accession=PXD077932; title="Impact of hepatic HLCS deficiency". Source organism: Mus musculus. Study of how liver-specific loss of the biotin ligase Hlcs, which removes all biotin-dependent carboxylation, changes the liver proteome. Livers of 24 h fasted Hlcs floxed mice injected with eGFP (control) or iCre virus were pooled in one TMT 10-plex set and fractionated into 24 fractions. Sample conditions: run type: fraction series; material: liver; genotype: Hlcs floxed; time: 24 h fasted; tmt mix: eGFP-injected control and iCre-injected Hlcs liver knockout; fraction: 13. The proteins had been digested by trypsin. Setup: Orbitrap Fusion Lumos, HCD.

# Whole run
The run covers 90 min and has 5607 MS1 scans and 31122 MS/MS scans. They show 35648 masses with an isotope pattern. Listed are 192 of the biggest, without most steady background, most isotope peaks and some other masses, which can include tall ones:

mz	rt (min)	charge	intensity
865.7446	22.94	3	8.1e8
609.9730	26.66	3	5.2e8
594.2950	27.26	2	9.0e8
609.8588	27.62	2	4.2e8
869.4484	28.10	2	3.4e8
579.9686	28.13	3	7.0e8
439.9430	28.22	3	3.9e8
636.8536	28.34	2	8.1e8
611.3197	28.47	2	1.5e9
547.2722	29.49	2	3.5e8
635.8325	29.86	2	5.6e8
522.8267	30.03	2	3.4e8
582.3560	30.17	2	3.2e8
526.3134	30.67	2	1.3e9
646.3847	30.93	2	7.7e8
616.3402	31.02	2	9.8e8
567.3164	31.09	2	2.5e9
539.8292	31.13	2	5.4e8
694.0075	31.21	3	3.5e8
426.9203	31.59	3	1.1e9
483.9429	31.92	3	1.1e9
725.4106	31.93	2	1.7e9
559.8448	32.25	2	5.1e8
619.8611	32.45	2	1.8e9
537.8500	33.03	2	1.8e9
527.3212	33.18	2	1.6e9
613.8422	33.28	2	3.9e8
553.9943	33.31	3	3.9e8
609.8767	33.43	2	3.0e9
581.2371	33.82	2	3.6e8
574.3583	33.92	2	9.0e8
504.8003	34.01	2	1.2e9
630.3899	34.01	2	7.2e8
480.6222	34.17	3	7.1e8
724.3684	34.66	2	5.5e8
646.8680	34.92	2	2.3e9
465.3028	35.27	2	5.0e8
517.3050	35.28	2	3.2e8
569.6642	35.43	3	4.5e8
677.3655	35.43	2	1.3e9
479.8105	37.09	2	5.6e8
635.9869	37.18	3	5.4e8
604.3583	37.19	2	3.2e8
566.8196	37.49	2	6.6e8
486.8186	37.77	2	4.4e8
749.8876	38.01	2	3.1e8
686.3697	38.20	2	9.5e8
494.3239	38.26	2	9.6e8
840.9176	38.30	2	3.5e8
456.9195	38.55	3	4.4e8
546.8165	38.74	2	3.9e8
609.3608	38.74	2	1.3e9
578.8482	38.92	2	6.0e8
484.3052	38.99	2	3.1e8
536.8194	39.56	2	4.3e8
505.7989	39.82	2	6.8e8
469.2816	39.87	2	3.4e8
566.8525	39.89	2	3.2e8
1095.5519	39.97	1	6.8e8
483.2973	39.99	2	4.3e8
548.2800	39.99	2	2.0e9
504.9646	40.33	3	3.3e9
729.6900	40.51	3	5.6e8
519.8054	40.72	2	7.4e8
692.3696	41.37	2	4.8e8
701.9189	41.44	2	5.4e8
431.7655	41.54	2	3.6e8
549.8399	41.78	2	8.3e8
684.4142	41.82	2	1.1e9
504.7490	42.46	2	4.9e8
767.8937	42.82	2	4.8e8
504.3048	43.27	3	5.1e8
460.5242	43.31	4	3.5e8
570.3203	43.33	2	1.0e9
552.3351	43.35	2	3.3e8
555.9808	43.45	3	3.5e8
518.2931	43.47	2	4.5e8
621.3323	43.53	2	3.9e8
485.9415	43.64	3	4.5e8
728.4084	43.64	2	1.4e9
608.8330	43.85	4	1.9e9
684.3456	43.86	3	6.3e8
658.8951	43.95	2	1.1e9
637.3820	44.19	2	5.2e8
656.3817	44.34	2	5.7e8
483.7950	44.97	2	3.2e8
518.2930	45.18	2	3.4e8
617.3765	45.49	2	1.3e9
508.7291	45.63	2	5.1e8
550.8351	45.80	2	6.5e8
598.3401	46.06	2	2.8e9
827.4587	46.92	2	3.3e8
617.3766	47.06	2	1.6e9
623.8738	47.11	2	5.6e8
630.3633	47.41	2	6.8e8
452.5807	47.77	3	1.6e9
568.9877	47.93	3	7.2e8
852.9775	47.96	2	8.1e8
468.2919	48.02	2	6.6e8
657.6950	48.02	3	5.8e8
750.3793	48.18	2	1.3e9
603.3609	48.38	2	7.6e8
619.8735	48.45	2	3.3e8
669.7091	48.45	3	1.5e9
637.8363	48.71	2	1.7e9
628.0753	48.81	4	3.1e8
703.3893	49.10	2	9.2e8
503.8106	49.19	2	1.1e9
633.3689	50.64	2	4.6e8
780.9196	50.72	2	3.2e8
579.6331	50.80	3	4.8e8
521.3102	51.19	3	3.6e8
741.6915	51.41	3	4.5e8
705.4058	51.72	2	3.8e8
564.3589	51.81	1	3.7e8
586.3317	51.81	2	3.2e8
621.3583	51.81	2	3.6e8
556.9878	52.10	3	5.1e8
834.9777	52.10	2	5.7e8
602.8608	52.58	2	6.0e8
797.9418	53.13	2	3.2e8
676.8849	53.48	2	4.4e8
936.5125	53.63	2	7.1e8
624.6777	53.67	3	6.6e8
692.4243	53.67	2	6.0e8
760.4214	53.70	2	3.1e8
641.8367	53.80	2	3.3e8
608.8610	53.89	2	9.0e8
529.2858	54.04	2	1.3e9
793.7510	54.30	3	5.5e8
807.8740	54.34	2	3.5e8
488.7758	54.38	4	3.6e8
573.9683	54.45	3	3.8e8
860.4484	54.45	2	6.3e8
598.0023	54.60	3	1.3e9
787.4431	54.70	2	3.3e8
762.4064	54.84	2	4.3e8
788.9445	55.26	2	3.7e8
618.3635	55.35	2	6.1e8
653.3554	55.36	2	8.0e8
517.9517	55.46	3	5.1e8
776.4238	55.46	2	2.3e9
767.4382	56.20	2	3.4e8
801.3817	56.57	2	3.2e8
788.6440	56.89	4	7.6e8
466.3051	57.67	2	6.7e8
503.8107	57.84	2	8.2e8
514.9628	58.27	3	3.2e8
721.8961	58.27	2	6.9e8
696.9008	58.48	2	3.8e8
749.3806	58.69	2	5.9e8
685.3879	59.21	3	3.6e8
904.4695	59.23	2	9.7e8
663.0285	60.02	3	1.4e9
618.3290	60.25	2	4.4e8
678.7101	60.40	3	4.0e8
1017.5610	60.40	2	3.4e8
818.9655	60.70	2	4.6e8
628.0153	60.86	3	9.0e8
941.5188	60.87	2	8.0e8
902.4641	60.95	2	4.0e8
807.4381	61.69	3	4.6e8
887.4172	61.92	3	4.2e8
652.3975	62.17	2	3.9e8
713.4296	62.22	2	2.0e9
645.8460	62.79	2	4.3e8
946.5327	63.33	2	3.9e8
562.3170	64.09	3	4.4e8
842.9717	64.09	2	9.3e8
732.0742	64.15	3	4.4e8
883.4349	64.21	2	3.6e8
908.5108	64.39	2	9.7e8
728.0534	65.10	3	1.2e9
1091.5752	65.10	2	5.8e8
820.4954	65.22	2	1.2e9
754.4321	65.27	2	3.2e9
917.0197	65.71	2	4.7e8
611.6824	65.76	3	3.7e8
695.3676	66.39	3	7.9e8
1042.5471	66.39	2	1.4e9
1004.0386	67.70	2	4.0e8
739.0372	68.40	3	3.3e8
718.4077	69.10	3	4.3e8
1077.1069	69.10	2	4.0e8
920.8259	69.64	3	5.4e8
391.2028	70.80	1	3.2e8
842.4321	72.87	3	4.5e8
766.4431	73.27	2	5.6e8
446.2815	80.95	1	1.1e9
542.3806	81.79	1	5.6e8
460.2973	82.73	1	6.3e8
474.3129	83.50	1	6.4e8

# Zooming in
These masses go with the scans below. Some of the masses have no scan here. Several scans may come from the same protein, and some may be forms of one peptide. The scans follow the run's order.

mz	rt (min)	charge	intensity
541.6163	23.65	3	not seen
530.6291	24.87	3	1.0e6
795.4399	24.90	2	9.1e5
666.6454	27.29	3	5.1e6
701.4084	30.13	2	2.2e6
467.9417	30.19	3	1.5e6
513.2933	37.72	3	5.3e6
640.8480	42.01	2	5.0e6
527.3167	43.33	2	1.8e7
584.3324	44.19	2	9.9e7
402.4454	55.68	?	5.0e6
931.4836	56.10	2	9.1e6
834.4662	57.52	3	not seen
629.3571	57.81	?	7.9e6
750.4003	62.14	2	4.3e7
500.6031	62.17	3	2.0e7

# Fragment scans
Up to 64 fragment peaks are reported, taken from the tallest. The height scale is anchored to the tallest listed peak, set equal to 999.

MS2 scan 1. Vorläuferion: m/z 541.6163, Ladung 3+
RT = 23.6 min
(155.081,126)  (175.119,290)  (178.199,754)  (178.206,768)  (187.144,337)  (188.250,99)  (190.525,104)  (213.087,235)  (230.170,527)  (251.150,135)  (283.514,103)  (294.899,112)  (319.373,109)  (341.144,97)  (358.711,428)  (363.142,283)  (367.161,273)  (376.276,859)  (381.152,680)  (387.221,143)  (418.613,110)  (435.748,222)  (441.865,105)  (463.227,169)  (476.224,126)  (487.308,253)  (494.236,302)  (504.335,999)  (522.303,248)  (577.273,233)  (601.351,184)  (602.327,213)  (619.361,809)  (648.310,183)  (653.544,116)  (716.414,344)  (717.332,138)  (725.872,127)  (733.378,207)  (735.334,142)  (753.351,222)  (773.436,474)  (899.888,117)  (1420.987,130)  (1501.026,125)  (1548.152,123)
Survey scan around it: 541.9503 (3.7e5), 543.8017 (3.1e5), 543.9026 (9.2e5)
Ion assignments:
y_1 +K[+229.1629]: 376.276
y_2 +Q: 504.335
y_3 +D: 619.361
y_4 +P: 716.414
y_4++: 358.711
y_5 +G: 773.436
y_5++: 387.221
y_6++ +P: 435.748
b_3 +ENH: 381.152
b_4 +L: 494.236
b_7 +TAS: 753.351
y_2-NH3: 487.308
y_3-H2O: 601.351
b_3-H2O: 363.142
b_4-H2O: 476.224
b_5-H2O: 577.273
b_6-H2O: 648.310
int. PG: 155.081
int. PD: 213.087
int. HL: 251.150
int. PDQ: 341.144
int. PGPD: 367.161
whole tag: 230.170
Suggested sequence: ENHLTASPGPDQK[+229.1629] (confident, 99%)

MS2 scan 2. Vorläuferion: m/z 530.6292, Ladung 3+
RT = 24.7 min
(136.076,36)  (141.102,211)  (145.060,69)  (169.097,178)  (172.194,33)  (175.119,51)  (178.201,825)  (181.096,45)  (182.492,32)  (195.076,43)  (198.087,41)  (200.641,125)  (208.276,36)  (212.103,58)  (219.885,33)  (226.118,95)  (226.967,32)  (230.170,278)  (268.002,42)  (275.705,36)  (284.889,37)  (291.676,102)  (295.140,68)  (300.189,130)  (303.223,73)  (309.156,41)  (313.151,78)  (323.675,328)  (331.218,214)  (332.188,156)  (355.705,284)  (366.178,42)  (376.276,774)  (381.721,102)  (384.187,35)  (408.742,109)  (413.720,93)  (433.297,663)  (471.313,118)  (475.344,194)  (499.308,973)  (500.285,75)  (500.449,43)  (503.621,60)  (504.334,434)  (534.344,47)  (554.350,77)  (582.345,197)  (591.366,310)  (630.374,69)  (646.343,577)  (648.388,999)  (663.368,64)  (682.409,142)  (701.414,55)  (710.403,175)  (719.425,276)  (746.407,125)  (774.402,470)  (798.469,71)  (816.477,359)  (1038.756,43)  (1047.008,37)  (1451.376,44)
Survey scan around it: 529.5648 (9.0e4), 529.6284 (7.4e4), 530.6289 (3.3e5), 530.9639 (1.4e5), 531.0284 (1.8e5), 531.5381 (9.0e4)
Ion assignments:
y_1 +K[+229.1629]: 376.276
y_2 +G: 433.297
y_3 +A: 504.334
y_4 +S: 591.366
y_5 +G: 648.388
y_6 +A: 719.425
y_7 +P: 816.477
y_7++: 408.742
b_1 +[+229.1629]-T: 331.218
b_3 +PA: 499.308
b_4 +M[+15.9949]: 646.343
b_5 +Q: 774.402
y_5-H2O: 630.374
y_6-H2O: 701.414
y_7-H2O: 798.469
b_4-CH4SO: 582.345
b_5-CH4SO: 710.403
a_1: 303.223
a_3: 471.313
a_5: 746.407
int. PA-CO: 141.102
int. GS: 145.060
int. PA: 169.097
int. QP: 226.118
int. PAGS: 313.151
int. PAGSA: 384.187
whole tag: 230.170
Suggested sequence: [+229.1629]-TPAM[+15.9949]QPAGSAGK[+229.1629] (confident, 99%)

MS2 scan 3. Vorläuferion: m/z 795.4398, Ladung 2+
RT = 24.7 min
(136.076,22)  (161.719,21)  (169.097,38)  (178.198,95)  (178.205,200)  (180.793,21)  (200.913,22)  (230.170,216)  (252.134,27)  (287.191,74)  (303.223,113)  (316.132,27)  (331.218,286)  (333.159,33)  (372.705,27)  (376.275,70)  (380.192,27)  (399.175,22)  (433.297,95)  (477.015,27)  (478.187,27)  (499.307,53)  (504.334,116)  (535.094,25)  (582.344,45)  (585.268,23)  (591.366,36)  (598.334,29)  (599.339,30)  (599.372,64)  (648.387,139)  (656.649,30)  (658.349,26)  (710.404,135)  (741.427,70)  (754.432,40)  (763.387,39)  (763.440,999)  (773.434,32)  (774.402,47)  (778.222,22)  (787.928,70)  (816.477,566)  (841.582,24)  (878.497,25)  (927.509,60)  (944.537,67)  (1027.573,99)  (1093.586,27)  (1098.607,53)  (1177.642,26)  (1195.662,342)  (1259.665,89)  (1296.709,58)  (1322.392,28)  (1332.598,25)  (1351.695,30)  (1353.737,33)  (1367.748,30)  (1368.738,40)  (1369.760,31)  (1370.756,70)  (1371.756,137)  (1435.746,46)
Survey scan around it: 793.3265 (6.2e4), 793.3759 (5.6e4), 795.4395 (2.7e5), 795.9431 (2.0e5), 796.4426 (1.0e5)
The same neutral mass as scan 2, at another charge and at about the same time. Shared peaks include that scan's b_3, b_5, y_1, y_2, y_3, y_4, y_5 and y_7.
Ion assignments:
y_1 +K[+229.1629]: 376.275
y_2 +G: 433.297
y_3 +A: 504.334
y_4 +S: 591.366
y_5 +G: 648.387
y_7 +PA: 816.477
y_8 +Q: 944.537
y_11 +PAM[+15.9949]: 1259.665
b_1 +[+229.1629]-T: 331.218
b_3 +PA: 499.307
b_5 +M[+15.9949]Q: 774.402
y_8-NH3: 927.509
y_9-CH4SO: 1027.573
y_10-CH4SO: 1098.607
y_11-CH4SO: 1195.662
b_4-CH4SO: 582.344
b_5-CH4SO: 710.404
b_7-CH4SO: 878.497
b_10-CH4SO: 1093.586
a_1: 303.223
precursor-CH4SO++: 763.440
int. PAM[+15.9949]: 316.132
whole tag: 230.170
Suggested sequence: [+229.1629]-TPAM[+15.9949]QPAGSAGK[+229.1629] (confident, 99%)

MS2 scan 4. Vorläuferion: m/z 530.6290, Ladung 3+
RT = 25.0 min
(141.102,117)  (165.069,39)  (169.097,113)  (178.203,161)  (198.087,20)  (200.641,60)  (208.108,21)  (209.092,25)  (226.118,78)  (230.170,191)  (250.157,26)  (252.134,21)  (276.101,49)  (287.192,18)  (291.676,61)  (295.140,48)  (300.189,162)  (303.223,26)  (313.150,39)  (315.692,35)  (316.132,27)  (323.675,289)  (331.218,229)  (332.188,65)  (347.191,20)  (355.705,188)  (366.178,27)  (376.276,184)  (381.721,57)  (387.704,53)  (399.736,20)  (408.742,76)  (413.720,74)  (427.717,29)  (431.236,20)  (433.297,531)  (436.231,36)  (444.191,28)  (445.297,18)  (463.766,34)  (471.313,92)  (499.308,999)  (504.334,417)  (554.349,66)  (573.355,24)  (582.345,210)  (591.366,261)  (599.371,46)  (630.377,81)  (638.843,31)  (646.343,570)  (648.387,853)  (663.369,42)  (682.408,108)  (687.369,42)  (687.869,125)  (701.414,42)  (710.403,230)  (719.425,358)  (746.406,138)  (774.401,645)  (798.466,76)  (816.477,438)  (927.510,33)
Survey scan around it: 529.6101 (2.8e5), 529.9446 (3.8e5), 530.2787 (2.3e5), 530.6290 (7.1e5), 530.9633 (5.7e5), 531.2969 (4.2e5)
Same neutral mass as scan 3, in a different charge state and at about the same time. The peaks in common include scan 3's b_3, b_5, y_1, y_2, y_3, y_4, y_5 and y_7.
Ion assignments:
y_1 +K[+229.1629]: 376.276
y_2 +G: 433.297
y_3 +A: 504.334
y_4 +S: 591.366
y_5 +G: 648.387
y_6 +A: 719.425
y_7 +P: 816.477
y_7++: 408.742
b_1 +[+229.1629]-T: 331.218
b_3 +PA: 499.308
b_4 +M[+15.9949]: 646.343
b_5 +Q: 774.401
y_4-H2O: 573.355
y_5-H2O: 630.377
y_5-H2O++: 315.692
y_6-H2O: 701.414
y_7-H2O: 798.466
y_7-H2O++: 399.736
y_8-NH3: 927.510
y_8-H2O++: 463.766
b_4-CH4SO: 582.345
b_5-CH4SO: 710.403
a_1: 303.223
a_3: 471.313
a_5: 746.406
int. PA-CO: 141.102
int. PA: 169.097
int. QP: 226.118
int. M[+15.9949]Q: 276.101
int. PAGS: 313.150
int. PAM[+15.9949]: 316.132
int. PAM[+15.9949]Q: 444.191
whole tag: 230.170
Suggested sequence: [+229.1629]-TPAM[+15.9949]QPAGSAGK[+229.1629] (confident, 99%)

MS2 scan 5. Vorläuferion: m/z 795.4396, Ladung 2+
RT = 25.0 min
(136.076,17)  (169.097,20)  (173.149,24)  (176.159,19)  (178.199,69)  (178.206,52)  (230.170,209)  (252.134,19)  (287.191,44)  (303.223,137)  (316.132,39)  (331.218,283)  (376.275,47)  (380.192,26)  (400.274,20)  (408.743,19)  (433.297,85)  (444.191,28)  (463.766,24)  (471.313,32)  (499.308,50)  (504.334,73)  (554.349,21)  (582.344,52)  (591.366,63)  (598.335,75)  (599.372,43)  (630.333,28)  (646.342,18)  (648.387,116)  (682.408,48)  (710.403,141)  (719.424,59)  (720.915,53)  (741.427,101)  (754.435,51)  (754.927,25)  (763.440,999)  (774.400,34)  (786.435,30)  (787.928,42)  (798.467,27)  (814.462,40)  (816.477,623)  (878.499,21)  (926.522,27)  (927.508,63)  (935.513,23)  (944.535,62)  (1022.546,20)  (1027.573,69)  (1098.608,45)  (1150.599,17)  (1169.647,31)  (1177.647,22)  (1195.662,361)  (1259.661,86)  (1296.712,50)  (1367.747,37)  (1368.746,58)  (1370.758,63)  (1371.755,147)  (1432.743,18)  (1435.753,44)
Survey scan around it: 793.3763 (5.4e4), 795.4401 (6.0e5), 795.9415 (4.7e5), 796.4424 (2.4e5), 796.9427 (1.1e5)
The same precursor as scan 3 and at about the same time. The peaks in common include that scan's y_1, y_2, y_3, y_4, y_5, y_7, y_8 and y_11.
Ion assignments:
y_1 +K[+229.1629]: 376.275
y_2 +G: 433.297
y_3 +A: 504.334
y_4 +S: 591.366
y_5 +G: 648.387
y_6 +A: 719.424
y_7 +P: 816.477
y_7++: 408.743
y_8 +Q: 944.535
y_11 +PAM[+15.9949]: 1259.661
y_11++: 630.333
b_1 +[+229.1629]-T: 331.218
b_3 +PA: 499.308
b_4 +M[+15.9949]: 646.342
b_5 +Q: 774.400
y_7-H2O: 798.467
y_8-H2O: 926.522
y_8-NH3: 927.508
y_8-H2O++: 463.766
y_9-CH4SO: 1027.573
y_10-CH4SO: 1098.608
y_11-CH4SO: 1195.662
y_11-CH4SO++: 598.335
b_4-CH4SO: 582.344
b_5-CH4SO: 710.403
b_8-CH4SO: 935.513
b_9-CH4SO: 1022.546
b_11-CH4SO: 1150.599
a_1: 303.223
a_2: 400.274
a_3: 471.313
precursor-CH4SO++: 763.440
precursor-H2O++: 786.435
int. PAM[+15.9949]: 316.132
int. PAM[+15.9949]Q: 444.191
whole tag: 230.170
Suggested sequence: [+229.1629]-TPAM[+15.9949]QPAGSAGK[+229.1629] (confident, 99%)

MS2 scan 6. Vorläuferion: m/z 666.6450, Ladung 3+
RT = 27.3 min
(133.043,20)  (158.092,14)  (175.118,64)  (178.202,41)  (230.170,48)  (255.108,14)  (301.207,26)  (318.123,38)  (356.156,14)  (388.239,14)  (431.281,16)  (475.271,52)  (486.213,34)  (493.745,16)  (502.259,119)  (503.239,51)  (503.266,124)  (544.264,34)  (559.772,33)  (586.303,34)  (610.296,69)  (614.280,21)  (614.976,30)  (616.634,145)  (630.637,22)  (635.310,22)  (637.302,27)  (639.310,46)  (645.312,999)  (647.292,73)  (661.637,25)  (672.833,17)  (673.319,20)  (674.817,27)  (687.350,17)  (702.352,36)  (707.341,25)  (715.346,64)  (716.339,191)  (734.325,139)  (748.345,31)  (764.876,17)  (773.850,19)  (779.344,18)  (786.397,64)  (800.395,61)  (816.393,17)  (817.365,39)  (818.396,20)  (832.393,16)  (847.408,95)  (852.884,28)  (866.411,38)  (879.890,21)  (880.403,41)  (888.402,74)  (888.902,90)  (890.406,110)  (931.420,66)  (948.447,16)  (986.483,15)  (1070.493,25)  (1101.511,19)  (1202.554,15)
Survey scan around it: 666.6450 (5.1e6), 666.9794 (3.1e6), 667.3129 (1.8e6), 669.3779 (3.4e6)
Ion assignments:
y_1 +R: 175.118
y_4 +PAC[+57.0215]: 503.239
y_6 +GS: 647.292
y_7 +S: 734.325
y_8 +L: 847.408
y_9++ +R: 502.259
y_10++ +D: 559.772
y_11++ +T: 610.296
y_12++ +E: 674.817
b_1 +[+229.1629]-A: 301.207
b_2 +S: 388.239
b_3 +D: 503.266
b_5 +M[+15.9949]E: 779.344
b_12++: 748.345
b_14++ +PA: 832.393
y_1-NH3: 158.092
y_2-NH3: 318.123
y_4-NH3: 486.213
y_9-NH3: 986.483
y_9-NH3++: 493.745
y_10-NH3: 1101.511
y_11-NH3: 1202.554
b_4-CH4SO: 586.303
b_5-CH4SO: 715.346
b_6-CH4SO: 816.393
b_7-CH4SO: 931.420
a_3: 475.271
precursor-CH4SO+++: 645.312
C(cam) immonium: 133.043
whole tag: 230.170
Suggested sequence: [+229.1629]-ASDM[+15.9949]ETDRLSGSPAC[+57.0215]R (confident, 99%)

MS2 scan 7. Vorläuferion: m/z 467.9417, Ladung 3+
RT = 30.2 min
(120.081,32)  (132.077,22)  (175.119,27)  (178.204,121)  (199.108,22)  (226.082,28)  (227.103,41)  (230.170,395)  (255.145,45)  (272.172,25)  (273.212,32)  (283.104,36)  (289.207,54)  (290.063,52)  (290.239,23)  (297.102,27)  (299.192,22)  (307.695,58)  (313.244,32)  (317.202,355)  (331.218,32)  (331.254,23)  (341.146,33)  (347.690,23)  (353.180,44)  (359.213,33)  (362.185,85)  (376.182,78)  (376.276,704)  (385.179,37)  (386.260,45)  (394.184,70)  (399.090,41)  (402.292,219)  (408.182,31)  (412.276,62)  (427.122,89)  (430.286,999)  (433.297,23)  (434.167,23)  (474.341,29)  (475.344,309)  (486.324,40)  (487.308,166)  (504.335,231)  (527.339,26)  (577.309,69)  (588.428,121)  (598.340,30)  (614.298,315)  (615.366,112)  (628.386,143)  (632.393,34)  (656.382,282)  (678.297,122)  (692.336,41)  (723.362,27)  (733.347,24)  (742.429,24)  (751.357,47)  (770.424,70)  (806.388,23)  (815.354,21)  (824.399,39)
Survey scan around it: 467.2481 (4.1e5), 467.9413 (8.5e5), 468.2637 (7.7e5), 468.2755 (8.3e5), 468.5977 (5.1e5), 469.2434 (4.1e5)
Ion assignments:
y_1 +K[+229.1629]: 376.276
y_2 +Q: 504.335
y_3 +Q: 632.393
b_1 +[+229.1629]-S: 317.202
b_2 +L: 430.286
b_3 +P: 527.339
b_4 +E: 656.382
b_5 +N: 770.424
y_2-H2O: 486.324
y_2-NH3: 487.308
y_3-NH3: 615.366
b_2-H2O: 412.276
a_1: 289.207
a_2: 402.292
a_4: 628.386
a_5: 742.429
int. PE-CO: 199.108
int. PE: 227.103
int. PEN: 341.146
whole tag: 230.170
Suggested sequence: [+229.1629]-SLPENQQK[+229.1629] (confident, 99%)

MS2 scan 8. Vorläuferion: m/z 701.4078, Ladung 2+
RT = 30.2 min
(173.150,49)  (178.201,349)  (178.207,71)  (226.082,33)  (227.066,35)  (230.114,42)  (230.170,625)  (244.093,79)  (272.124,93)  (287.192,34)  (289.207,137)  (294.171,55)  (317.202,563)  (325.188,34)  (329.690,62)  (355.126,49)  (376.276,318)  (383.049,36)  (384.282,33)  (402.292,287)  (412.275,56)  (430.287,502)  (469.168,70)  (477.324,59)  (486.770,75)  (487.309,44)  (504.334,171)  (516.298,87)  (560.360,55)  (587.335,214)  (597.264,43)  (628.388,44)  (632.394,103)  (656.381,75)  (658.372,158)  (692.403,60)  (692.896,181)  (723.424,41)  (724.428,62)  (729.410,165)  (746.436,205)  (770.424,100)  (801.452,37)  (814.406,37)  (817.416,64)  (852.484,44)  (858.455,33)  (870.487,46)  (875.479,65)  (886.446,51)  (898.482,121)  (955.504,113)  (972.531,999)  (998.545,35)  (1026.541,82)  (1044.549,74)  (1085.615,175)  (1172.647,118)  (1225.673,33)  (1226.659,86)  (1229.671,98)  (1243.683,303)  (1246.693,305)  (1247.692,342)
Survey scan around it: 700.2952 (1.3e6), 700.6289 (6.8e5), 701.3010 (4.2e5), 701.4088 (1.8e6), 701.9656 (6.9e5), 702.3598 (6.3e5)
The same neutral mass as scan 7, at another charge and at about the same time. Shared peaks include scan 7's b_1, b_2, b_4, b_5, y_1, y_2 and y_3.
Ion assignments:
y_1 +K[+229.1629]: 376.276
y_2 +Q: 504.334
y_3 +Q: 632.394
y_4 +N: 746.436
y_5 +E: 875.479
y_6 +P: 972.531
y_6++: 486.770
y_7 +L: 1085.615
b_1 +[+229.1629]-S: 317.202
b_2 +L: 430.287
b_4 +PE: 656.381
b_5 +N: 770.424
b_6 +Q: 898.482
b_7 +Q: 1026.541
y_2-NH3: 487.309
y_4-NH3: 729.410
y_5-NH3: 858.455
y_6-NH3: 955.504
b_2-H2O: 412.275
a_1: 289.207
a_2: 402.292
a_4: 628.388
a_6: 870.487
a_7: 998.545
precursor-H2O++: 692.403
precursor-NH3++: 692.896
int. EN-H2O: 226.082
int. EN: 244.093
int. PENQQ: 597.264
whole tag: 230.170
Suggested sequence: [+229.1629]-SLPENQQK[+229.1629] (confident, 99%)

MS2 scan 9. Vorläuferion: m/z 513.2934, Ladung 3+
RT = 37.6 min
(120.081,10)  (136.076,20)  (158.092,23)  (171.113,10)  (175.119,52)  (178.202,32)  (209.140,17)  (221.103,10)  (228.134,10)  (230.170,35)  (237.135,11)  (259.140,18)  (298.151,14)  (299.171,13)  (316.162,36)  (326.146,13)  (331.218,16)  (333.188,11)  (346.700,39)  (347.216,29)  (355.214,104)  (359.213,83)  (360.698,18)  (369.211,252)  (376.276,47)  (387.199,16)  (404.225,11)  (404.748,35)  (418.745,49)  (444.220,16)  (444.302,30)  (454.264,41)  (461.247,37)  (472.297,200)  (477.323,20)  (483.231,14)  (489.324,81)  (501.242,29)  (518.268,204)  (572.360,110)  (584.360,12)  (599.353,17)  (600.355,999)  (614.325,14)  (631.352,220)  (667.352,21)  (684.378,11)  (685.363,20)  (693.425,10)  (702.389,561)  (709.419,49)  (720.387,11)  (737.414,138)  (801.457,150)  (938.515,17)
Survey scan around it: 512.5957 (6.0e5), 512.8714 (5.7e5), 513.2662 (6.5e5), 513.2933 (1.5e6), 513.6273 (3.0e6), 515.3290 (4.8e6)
Ion assignments:
y_1 +R: 175.119
y_3 +GT: 333.188
y_4 +A: 404.225
y_5 +G: 461.247
y_6 +G: 518.268
y_7 +L: 631.352
y_8 +A: 702.389
y_9 +V: 801.457
y_10 +H: 938.515
b_1 +[+229.1629]-E: 359.213
b_2 +L: 472.297
b_3 +Q: 600.355
b_4 +H: 737.414
b_4++: 369.211
b_5++ +V: 418.745
b_6++ +A: 454.264
y_1-NH3: 158.092
y_2-NH3: 259.140
y_3-NH3: 316.162
y_4-NH3: 387.199
y_5-NH3: 444.220
y_6-NH3: 501.242
y_7-NH3: 614.325
y_8-H2O: 684.378
y_8-NH3: 685.363
b_4-NH3: 720.387
b_4-NH3++: 360.698
a_1: 331.218
a_2: 444.302
a_3: 572.360
a_4: 709.419
int. VA: 171.113
int. HV-CO: 209.140
int. LGG: 228.134
int. HV: 237.135
int. ALGG: 299.171
whole tag: 230.170
Suggested sequence: [+229.1629]-ELQHVALGGAGTR (confident, 99%)

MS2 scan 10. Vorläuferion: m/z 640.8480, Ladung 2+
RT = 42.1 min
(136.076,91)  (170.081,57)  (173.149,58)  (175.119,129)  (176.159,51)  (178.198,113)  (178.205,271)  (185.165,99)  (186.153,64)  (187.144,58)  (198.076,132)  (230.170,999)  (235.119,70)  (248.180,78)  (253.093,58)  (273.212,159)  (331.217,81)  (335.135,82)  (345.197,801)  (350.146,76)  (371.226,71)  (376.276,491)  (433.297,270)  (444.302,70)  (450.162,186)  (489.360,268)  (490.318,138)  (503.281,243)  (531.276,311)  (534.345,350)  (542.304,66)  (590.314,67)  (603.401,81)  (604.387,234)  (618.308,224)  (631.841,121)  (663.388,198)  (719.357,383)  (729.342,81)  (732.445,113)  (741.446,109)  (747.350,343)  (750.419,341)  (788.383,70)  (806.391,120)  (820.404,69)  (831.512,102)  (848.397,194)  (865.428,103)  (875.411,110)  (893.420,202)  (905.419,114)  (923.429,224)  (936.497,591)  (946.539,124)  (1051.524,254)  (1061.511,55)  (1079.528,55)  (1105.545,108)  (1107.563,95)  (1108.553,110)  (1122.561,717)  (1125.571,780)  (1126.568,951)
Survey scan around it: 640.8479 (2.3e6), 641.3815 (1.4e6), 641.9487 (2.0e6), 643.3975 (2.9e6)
Ion assignments:
y_1 +K[+229.1629]: 376.276
y_2 +G: 433.297
y_3 +T: 534.345
y_4 +E: 663.388
y_5 +S: 750.419
y_6 +W: 936.497
b_1 +[+229.1629]-D: 345.197
b_2 +W: 531.276
b_3 +S: 618.308
b_4 +E: 747.350
b_5 +T: 848.397
b_6 +G: 905.419
b_4-H2O: 729.342
a_2: 503.281
a_3: 590.314
a_4: 719.357
a_5: 820.404
precursor-H2O++: 631.841
whole tag: 230.170
Suggested sequence: [+229.1629]-DWSETGK[+229.1629] (confident, 99%)

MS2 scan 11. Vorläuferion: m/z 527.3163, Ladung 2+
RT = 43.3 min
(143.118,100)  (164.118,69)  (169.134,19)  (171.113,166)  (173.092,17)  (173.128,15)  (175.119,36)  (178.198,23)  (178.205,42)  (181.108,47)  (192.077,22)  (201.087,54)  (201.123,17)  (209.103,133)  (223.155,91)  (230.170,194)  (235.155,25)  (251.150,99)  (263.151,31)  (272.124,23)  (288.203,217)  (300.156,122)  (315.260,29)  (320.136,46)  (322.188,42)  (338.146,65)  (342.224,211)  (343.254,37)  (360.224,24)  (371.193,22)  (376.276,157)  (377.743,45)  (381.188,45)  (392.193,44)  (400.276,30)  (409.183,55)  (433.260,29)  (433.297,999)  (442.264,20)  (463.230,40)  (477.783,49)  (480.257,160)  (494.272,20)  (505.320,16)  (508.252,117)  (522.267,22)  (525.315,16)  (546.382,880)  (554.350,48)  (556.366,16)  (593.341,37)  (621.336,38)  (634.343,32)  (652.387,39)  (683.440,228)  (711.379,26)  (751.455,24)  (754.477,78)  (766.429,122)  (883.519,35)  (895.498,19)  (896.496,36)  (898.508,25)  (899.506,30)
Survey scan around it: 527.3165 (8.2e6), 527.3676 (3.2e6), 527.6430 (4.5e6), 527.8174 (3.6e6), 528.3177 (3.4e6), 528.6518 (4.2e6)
Ion assignments:
y_1 +R: 175.119
y_2 +L: 288.203
y_7: 711.379
b_1 +[+229.1629]-L: 343.254
b_2 +G: 400.276
b_4 +PG: 554.350
b_6 +PD: 766.429
a_1: 315.260
whole tag: 230.170
Suggested sequence: [+229.1629]-LGPGPDLR (fairly confident, 90%)

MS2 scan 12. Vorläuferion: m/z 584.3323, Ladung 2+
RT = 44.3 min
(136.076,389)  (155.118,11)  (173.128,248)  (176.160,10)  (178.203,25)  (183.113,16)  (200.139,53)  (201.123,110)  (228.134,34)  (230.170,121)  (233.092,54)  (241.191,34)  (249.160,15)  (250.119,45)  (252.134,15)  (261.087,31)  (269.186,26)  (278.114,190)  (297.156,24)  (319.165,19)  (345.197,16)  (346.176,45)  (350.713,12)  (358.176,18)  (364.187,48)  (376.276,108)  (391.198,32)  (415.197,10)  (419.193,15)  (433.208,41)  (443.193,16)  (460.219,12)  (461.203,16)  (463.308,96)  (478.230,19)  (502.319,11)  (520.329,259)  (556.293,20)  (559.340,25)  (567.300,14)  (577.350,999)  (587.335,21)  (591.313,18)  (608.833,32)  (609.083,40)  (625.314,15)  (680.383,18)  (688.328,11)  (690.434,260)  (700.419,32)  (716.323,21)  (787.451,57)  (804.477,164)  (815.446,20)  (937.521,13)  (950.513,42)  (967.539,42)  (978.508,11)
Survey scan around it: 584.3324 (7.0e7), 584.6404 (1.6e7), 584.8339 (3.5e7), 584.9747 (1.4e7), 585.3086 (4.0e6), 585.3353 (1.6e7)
Ion assignments:
y_1 +K[+229.1629]: 376.276
y_2 +S: 463.308
y_3 +G: 520.329
y_4 +G: 577.350
y_5 +L: 690.434
y_6 +N: 804.477
y_7 +Y: 967.539
b_2 +SL: 201.123
b_3 +Y: 364.187
b_4 +N: 478.230
b_5 +L: 591.313
y_3-H2O: 502.319
y_4-H2O: 559.340
y_6-NH3: 787.451
y_7-NH3: 950.513
b_2-H2O: 183.113
b_3-H2O: 346.176
b_4-H2O: 460.219
b_4-NH3: 461.203
b_7-NH3: 688.328
a_2: 173.128
int. NL-CO: 200.139
int. NL: 228.134
int. YN-CO: 250.119
int. YN: 278.114
int. LYN: 391.198
Y immonium: 136.076
whole tag: 230.170
Suggested sequence: SLYNLGGSK[+229.1629] (confident, 99%)

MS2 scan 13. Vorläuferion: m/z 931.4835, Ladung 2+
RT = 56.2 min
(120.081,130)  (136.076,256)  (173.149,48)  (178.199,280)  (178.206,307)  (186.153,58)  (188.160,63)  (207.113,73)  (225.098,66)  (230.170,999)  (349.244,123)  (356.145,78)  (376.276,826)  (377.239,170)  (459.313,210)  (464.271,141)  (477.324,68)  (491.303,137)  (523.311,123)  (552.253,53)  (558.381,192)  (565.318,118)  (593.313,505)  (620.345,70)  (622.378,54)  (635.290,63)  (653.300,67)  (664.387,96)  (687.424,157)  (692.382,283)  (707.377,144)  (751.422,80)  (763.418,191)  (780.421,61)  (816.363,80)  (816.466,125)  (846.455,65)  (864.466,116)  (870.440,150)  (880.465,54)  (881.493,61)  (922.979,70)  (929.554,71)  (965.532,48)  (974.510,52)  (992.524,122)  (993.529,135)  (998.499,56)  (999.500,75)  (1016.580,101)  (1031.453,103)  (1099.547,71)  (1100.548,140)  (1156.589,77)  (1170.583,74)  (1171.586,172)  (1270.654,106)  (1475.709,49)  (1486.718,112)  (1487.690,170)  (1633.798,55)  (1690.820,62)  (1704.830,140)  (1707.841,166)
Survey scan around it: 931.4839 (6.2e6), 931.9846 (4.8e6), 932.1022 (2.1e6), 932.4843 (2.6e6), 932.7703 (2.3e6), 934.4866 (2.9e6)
Ion assignments:
y_1 +K[+229.1629]: 376.276
y_2 +D: 491.303
y_3 +E: 620.345
y_4 +S: 707.377
y_5 +Y: 870.440
y_6 +Q: 998.499
y_7 +T: 1099.547
y_8 +A: 1170.583
b_1 +[+229.1629]-F: 377.239
b_2 +S: 464.271
b_3 +E: 593.313
b_4 +V: 692.382
b_5 +A: 763.418
b_6 +T: 864.466
b_7 +Q: 992.524
b_6-H2O: 846.455
b_7-H2O: 974.510
a_1: 349.244
a_3: 565.318
a_4: 664.387
F immonium: 120.081
Y immonium: 136.076
whole tag: 230.170
b_7 M+1: 993.529
Suggested sequence: [+229.1629]-FSEVATQYSEDK[+229.1629] (confident, 99%)

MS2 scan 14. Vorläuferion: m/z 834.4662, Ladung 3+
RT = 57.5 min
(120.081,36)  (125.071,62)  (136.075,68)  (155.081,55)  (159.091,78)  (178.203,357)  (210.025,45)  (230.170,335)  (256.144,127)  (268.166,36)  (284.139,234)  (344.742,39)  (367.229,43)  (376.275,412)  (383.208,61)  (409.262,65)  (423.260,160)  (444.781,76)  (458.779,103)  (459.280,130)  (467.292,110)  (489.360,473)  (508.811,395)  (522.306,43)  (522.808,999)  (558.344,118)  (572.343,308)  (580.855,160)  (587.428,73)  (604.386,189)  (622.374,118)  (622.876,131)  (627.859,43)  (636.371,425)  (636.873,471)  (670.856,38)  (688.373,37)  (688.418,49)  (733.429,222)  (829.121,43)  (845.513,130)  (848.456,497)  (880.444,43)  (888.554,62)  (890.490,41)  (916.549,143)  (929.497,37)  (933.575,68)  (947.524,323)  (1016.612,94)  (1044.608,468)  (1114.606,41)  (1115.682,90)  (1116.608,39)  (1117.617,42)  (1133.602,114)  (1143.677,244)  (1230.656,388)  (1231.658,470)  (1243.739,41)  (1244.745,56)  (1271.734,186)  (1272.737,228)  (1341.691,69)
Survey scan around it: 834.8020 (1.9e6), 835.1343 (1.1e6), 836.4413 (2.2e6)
Ion assignments:
y_1 +K[+229.1629]: 376.275
y_2 +L: 489.360
y_3 +D: 604.386
y_4 +E: 733.429
y_5 +D: 848.456
y_6 +V: 947.524
y_7 +W: 1133.602
y_8 +P: 1230.656
b_1 +[+229.1629]-K[+229.1629]: 587.428
b_3 +EE: 845.513
b_3++: 423.260
b_4 +A: 916.549
b_4++: 458.779
b_5 +Q: 1044.608
b_5++: 522.808
b_6 +V: 1143.677
b_6++: 572.343
b_7 +Q: 1271.734
b_7++: 636.371
y_9-NH3: 1341.691
y_9-H2O++: 670.856
b_7-NH3++: 627.859
a_4: 888.554
a_5: 1016.612
a_6: 1115.682
a_7: 1243.739
int. PW-CO: 256.144
int. PW: 284.139
int. PWV: 383.208
W immonium: 159.091
whole tag: 230.170
b_7++ M+1: 636.873
y_8 M+1: 1231.658
a_7 M+1: 1244.745
b_7 M+1: 1272.737
Suggested sequence: [+229.1629]-K[+229.1629]EEAQVQPWVDEDLK[+229.1629] (confident, 99%)

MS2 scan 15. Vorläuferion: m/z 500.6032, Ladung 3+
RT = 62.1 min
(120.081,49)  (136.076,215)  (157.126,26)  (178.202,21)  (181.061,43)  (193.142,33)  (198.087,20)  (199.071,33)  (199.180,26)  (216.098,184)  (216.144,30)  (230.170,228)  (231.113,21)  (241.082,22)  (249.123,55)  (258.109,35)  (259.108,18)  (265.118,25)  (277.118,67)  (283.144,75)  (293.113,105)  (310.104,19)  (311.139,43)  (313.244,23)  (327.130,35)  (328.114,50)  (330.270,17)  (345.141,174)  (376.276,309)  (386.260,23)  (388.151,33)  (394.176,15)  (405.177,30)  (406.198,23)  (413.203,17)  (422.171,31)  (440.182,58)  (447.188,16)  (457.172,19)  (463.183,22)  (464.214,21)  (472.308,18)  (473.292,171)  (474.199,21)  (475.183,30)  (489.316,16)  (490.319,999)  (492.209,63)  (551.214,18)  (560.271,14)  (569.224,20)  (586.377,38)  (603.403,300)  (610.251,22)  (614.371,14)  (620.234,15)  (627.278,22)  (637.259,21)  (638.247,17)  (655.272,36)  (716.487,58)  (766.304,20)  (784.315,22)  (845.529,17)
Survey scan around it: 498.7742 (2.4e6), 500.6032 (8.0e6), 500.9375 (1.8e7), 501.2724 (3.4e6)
Ion assignments:
y_1 +K[+229.1629]: 376.276
y_2 +N: 490.319
y_3 +L: 603.403
y_4 +L: 716.487
y_5 +E: 845.529
b_2 +SQ: 216.098
b_3 +E: 345.141
b_4 +F: 492.209
b_5 +Y: 655.272
b_6 +E: 784.315
y_2-H2O: 472.308
y_2-NH3: 473.292
y_3-NH3: 586.377
b_2-H2O: 198.087
b_2-NH3: 199.071
b_3-H2O: 327.130
b_3-NH3: 328.114
b_4-H2O: 474.199
b_4-NH3: 475.183
b_5-H2O: 637.259
b_5-NH3: 638.247
b_6-H2O: 766.304
a_4: 464.214
a_5: 627.278
int. EF-CO: 249.123
int. QE: 258.109
int. EF-H2O: 259.108
int. YE-CO: 265.118
int. EF: 277.118
int. FY-CO: 283.144
int. YE: 293.113
int. FY: 311.139
int. QEF: 405.177
int. YEL: 406.198
int. EFY-H2O: 422.171
int. EFY: 440.182
int. EFYE: 569.224
F immonium: 120.081
Y immonium: 136.076
whole tag: 230.170
Suggested sequence: SQEFYELLNK[+229.1629] (confident, 99%)

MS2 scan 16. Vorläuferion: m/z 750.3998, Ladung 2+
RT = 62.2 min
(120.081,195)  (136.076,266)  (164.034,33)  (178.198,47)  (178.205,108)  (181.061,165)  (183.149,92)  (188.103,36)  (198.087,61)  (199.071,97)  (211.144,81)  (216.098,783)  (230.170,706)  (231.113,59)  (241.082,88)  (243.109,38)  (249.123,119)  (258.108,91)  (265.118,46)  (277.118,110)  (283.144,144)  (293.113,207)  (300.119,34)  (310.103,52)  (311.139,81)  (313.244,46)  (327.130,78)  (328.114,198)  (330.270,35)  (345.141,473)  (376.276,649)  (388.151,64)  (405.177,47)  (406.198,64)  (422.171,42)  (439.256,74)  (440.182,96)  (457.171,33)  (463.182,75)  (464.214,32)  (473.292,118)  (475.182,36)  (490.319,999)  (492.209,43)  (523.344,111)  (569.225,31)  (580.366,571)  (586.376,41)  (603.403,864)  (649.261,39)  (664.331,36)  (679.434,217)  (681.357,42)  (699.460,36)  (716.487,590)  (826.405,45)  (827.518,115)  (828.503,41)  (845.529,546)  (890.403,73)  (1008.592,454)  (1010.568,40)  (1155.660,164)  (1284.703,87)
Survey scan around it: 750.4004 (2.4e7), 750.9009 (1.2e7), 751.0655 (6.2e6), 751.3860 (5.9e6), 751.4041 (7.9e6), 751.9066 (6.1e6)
Same neutral mass as scan 15, at another charge and at about the same time. The peaks in common include that scan's b_2, b_3, b_4, y_1, y_2, y_3, y_4 and y_5.
Ion assignments:
y_1 +K[+229.1629]: 376.276
y_2 +N: 490.319
y_3 +L: 603.403
y_4 +L: 716.487
y_5 +E: 845.529
y_6 +Y: 1008.592
y_7 +F: 1155.660
y_8 +E: 1284.703
b_2 +SQ: 216.098
b_3 +E: 345.141
b_4 +F: 492.209
y_2-NH3: 473.292
y_3-NH3: 586.376
y_4-NH3: 699.460
y_5-H2O: 827.518
y_5-NH3: 828.503
b_2-H2O: 198.087
b_2-NH3: 199.071
b_3-H2O: 327.130
b_3-NH3: 328.114
b_4-NH3: 475.182
a_2: 188.103
a_4: 464.214
int. EF-CO: 249.123
int. QE: 258.108
int. YE-CO: 265.118
int. EF: 277.118
int. FY-CO: 283.144
int. YE: 293.113
int. FY: 311.139
int. QEF: 405.177
int. YEL: 406.198
int. EFY-H2O: 422.171
int. EFY: 440.182
int. EFYE: 569.225
F immonium: 120.081
Y immonium: 136.076
whole tag: 230.170
Suggested sequence: SQEFYELLNK[+229.1629] (confident, 99%)

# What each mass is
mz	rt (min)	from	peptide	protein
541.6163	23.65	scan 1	ENHLTASPGPDQK[+229.1629]	Cobll1
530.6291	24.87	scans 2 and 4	[+229.1629]-TPAM[+15.9949]QPAGSAGK[+229.1629]	Cobll1
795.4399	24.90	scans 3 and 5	[+229.1629]-TPAM[+15.9949]QPAGSAGK[+229.1629]	Cobll1
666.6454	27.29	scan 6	[+229.1629]-ASDM[+15.9949]ETDRLSGSPAC[+57.0215]R	Cobll1
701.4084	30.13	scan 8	[+229.1629]-SLPENQQK[+229.1629]	Carnmt1
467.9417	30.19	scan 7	[+229.1629]-SLPENQQK[+229.1629]	Carnmt1
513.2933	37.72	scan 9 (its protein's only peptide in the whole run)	[+229.1629]-ELQHVALGGAGTR	Scamp3 (rests on one peptide)
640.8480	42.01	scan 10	[+229.1629]-DWSETGK[+229.1629]	Carnmt1
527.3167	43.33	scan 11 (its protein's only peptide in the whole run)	[+229.1629]-LGPGPDLR	Tfr2 (rests on one peptide)
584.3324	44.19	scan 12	SLYNLGGSK[+229.1629]	KRT5 of Homo sapiens (or a close relative), a contaminant
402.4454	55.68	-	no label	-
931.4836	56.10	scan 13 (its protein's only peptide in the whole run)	[+229.1629]-FSEVATQYSEDK[+229.1629]	Pin4 (rests on one peptide)
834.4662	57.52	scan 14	[+229.1629]-K[+229.1629]EEAQVQPWVDEDLK[+229.1629]	Iyd
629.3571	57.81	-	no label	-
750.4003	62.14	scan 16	SQEFYELLNK[+229.1629]	Iyd
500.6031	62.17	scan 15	SQEFYELLNK[+229.1629]	Iyd

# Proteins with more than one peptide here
- Scans 1, 2, 3, 4, 5 and 6: 3 peptides of Cordon-bleu protein-like 1 (Cobll1, Q3UMF0). These scans cover residues 16-27, 636-651 and 660-672 of its 1273 residues.
- Scans 7, 8 and 10: 2 peptides of Carnosine N-methyltransferase (Carnmt1, Q80UY1). These scans cover residues 84-91 and 159-165 of its 400 residues.
- Scans 14, 15 and 16: 2 peptides of Iodotyrosine deiodinase 1 (Iyd, Q9DCX8). These scans cover residues 31-45 and 86-95 of its 285 residues.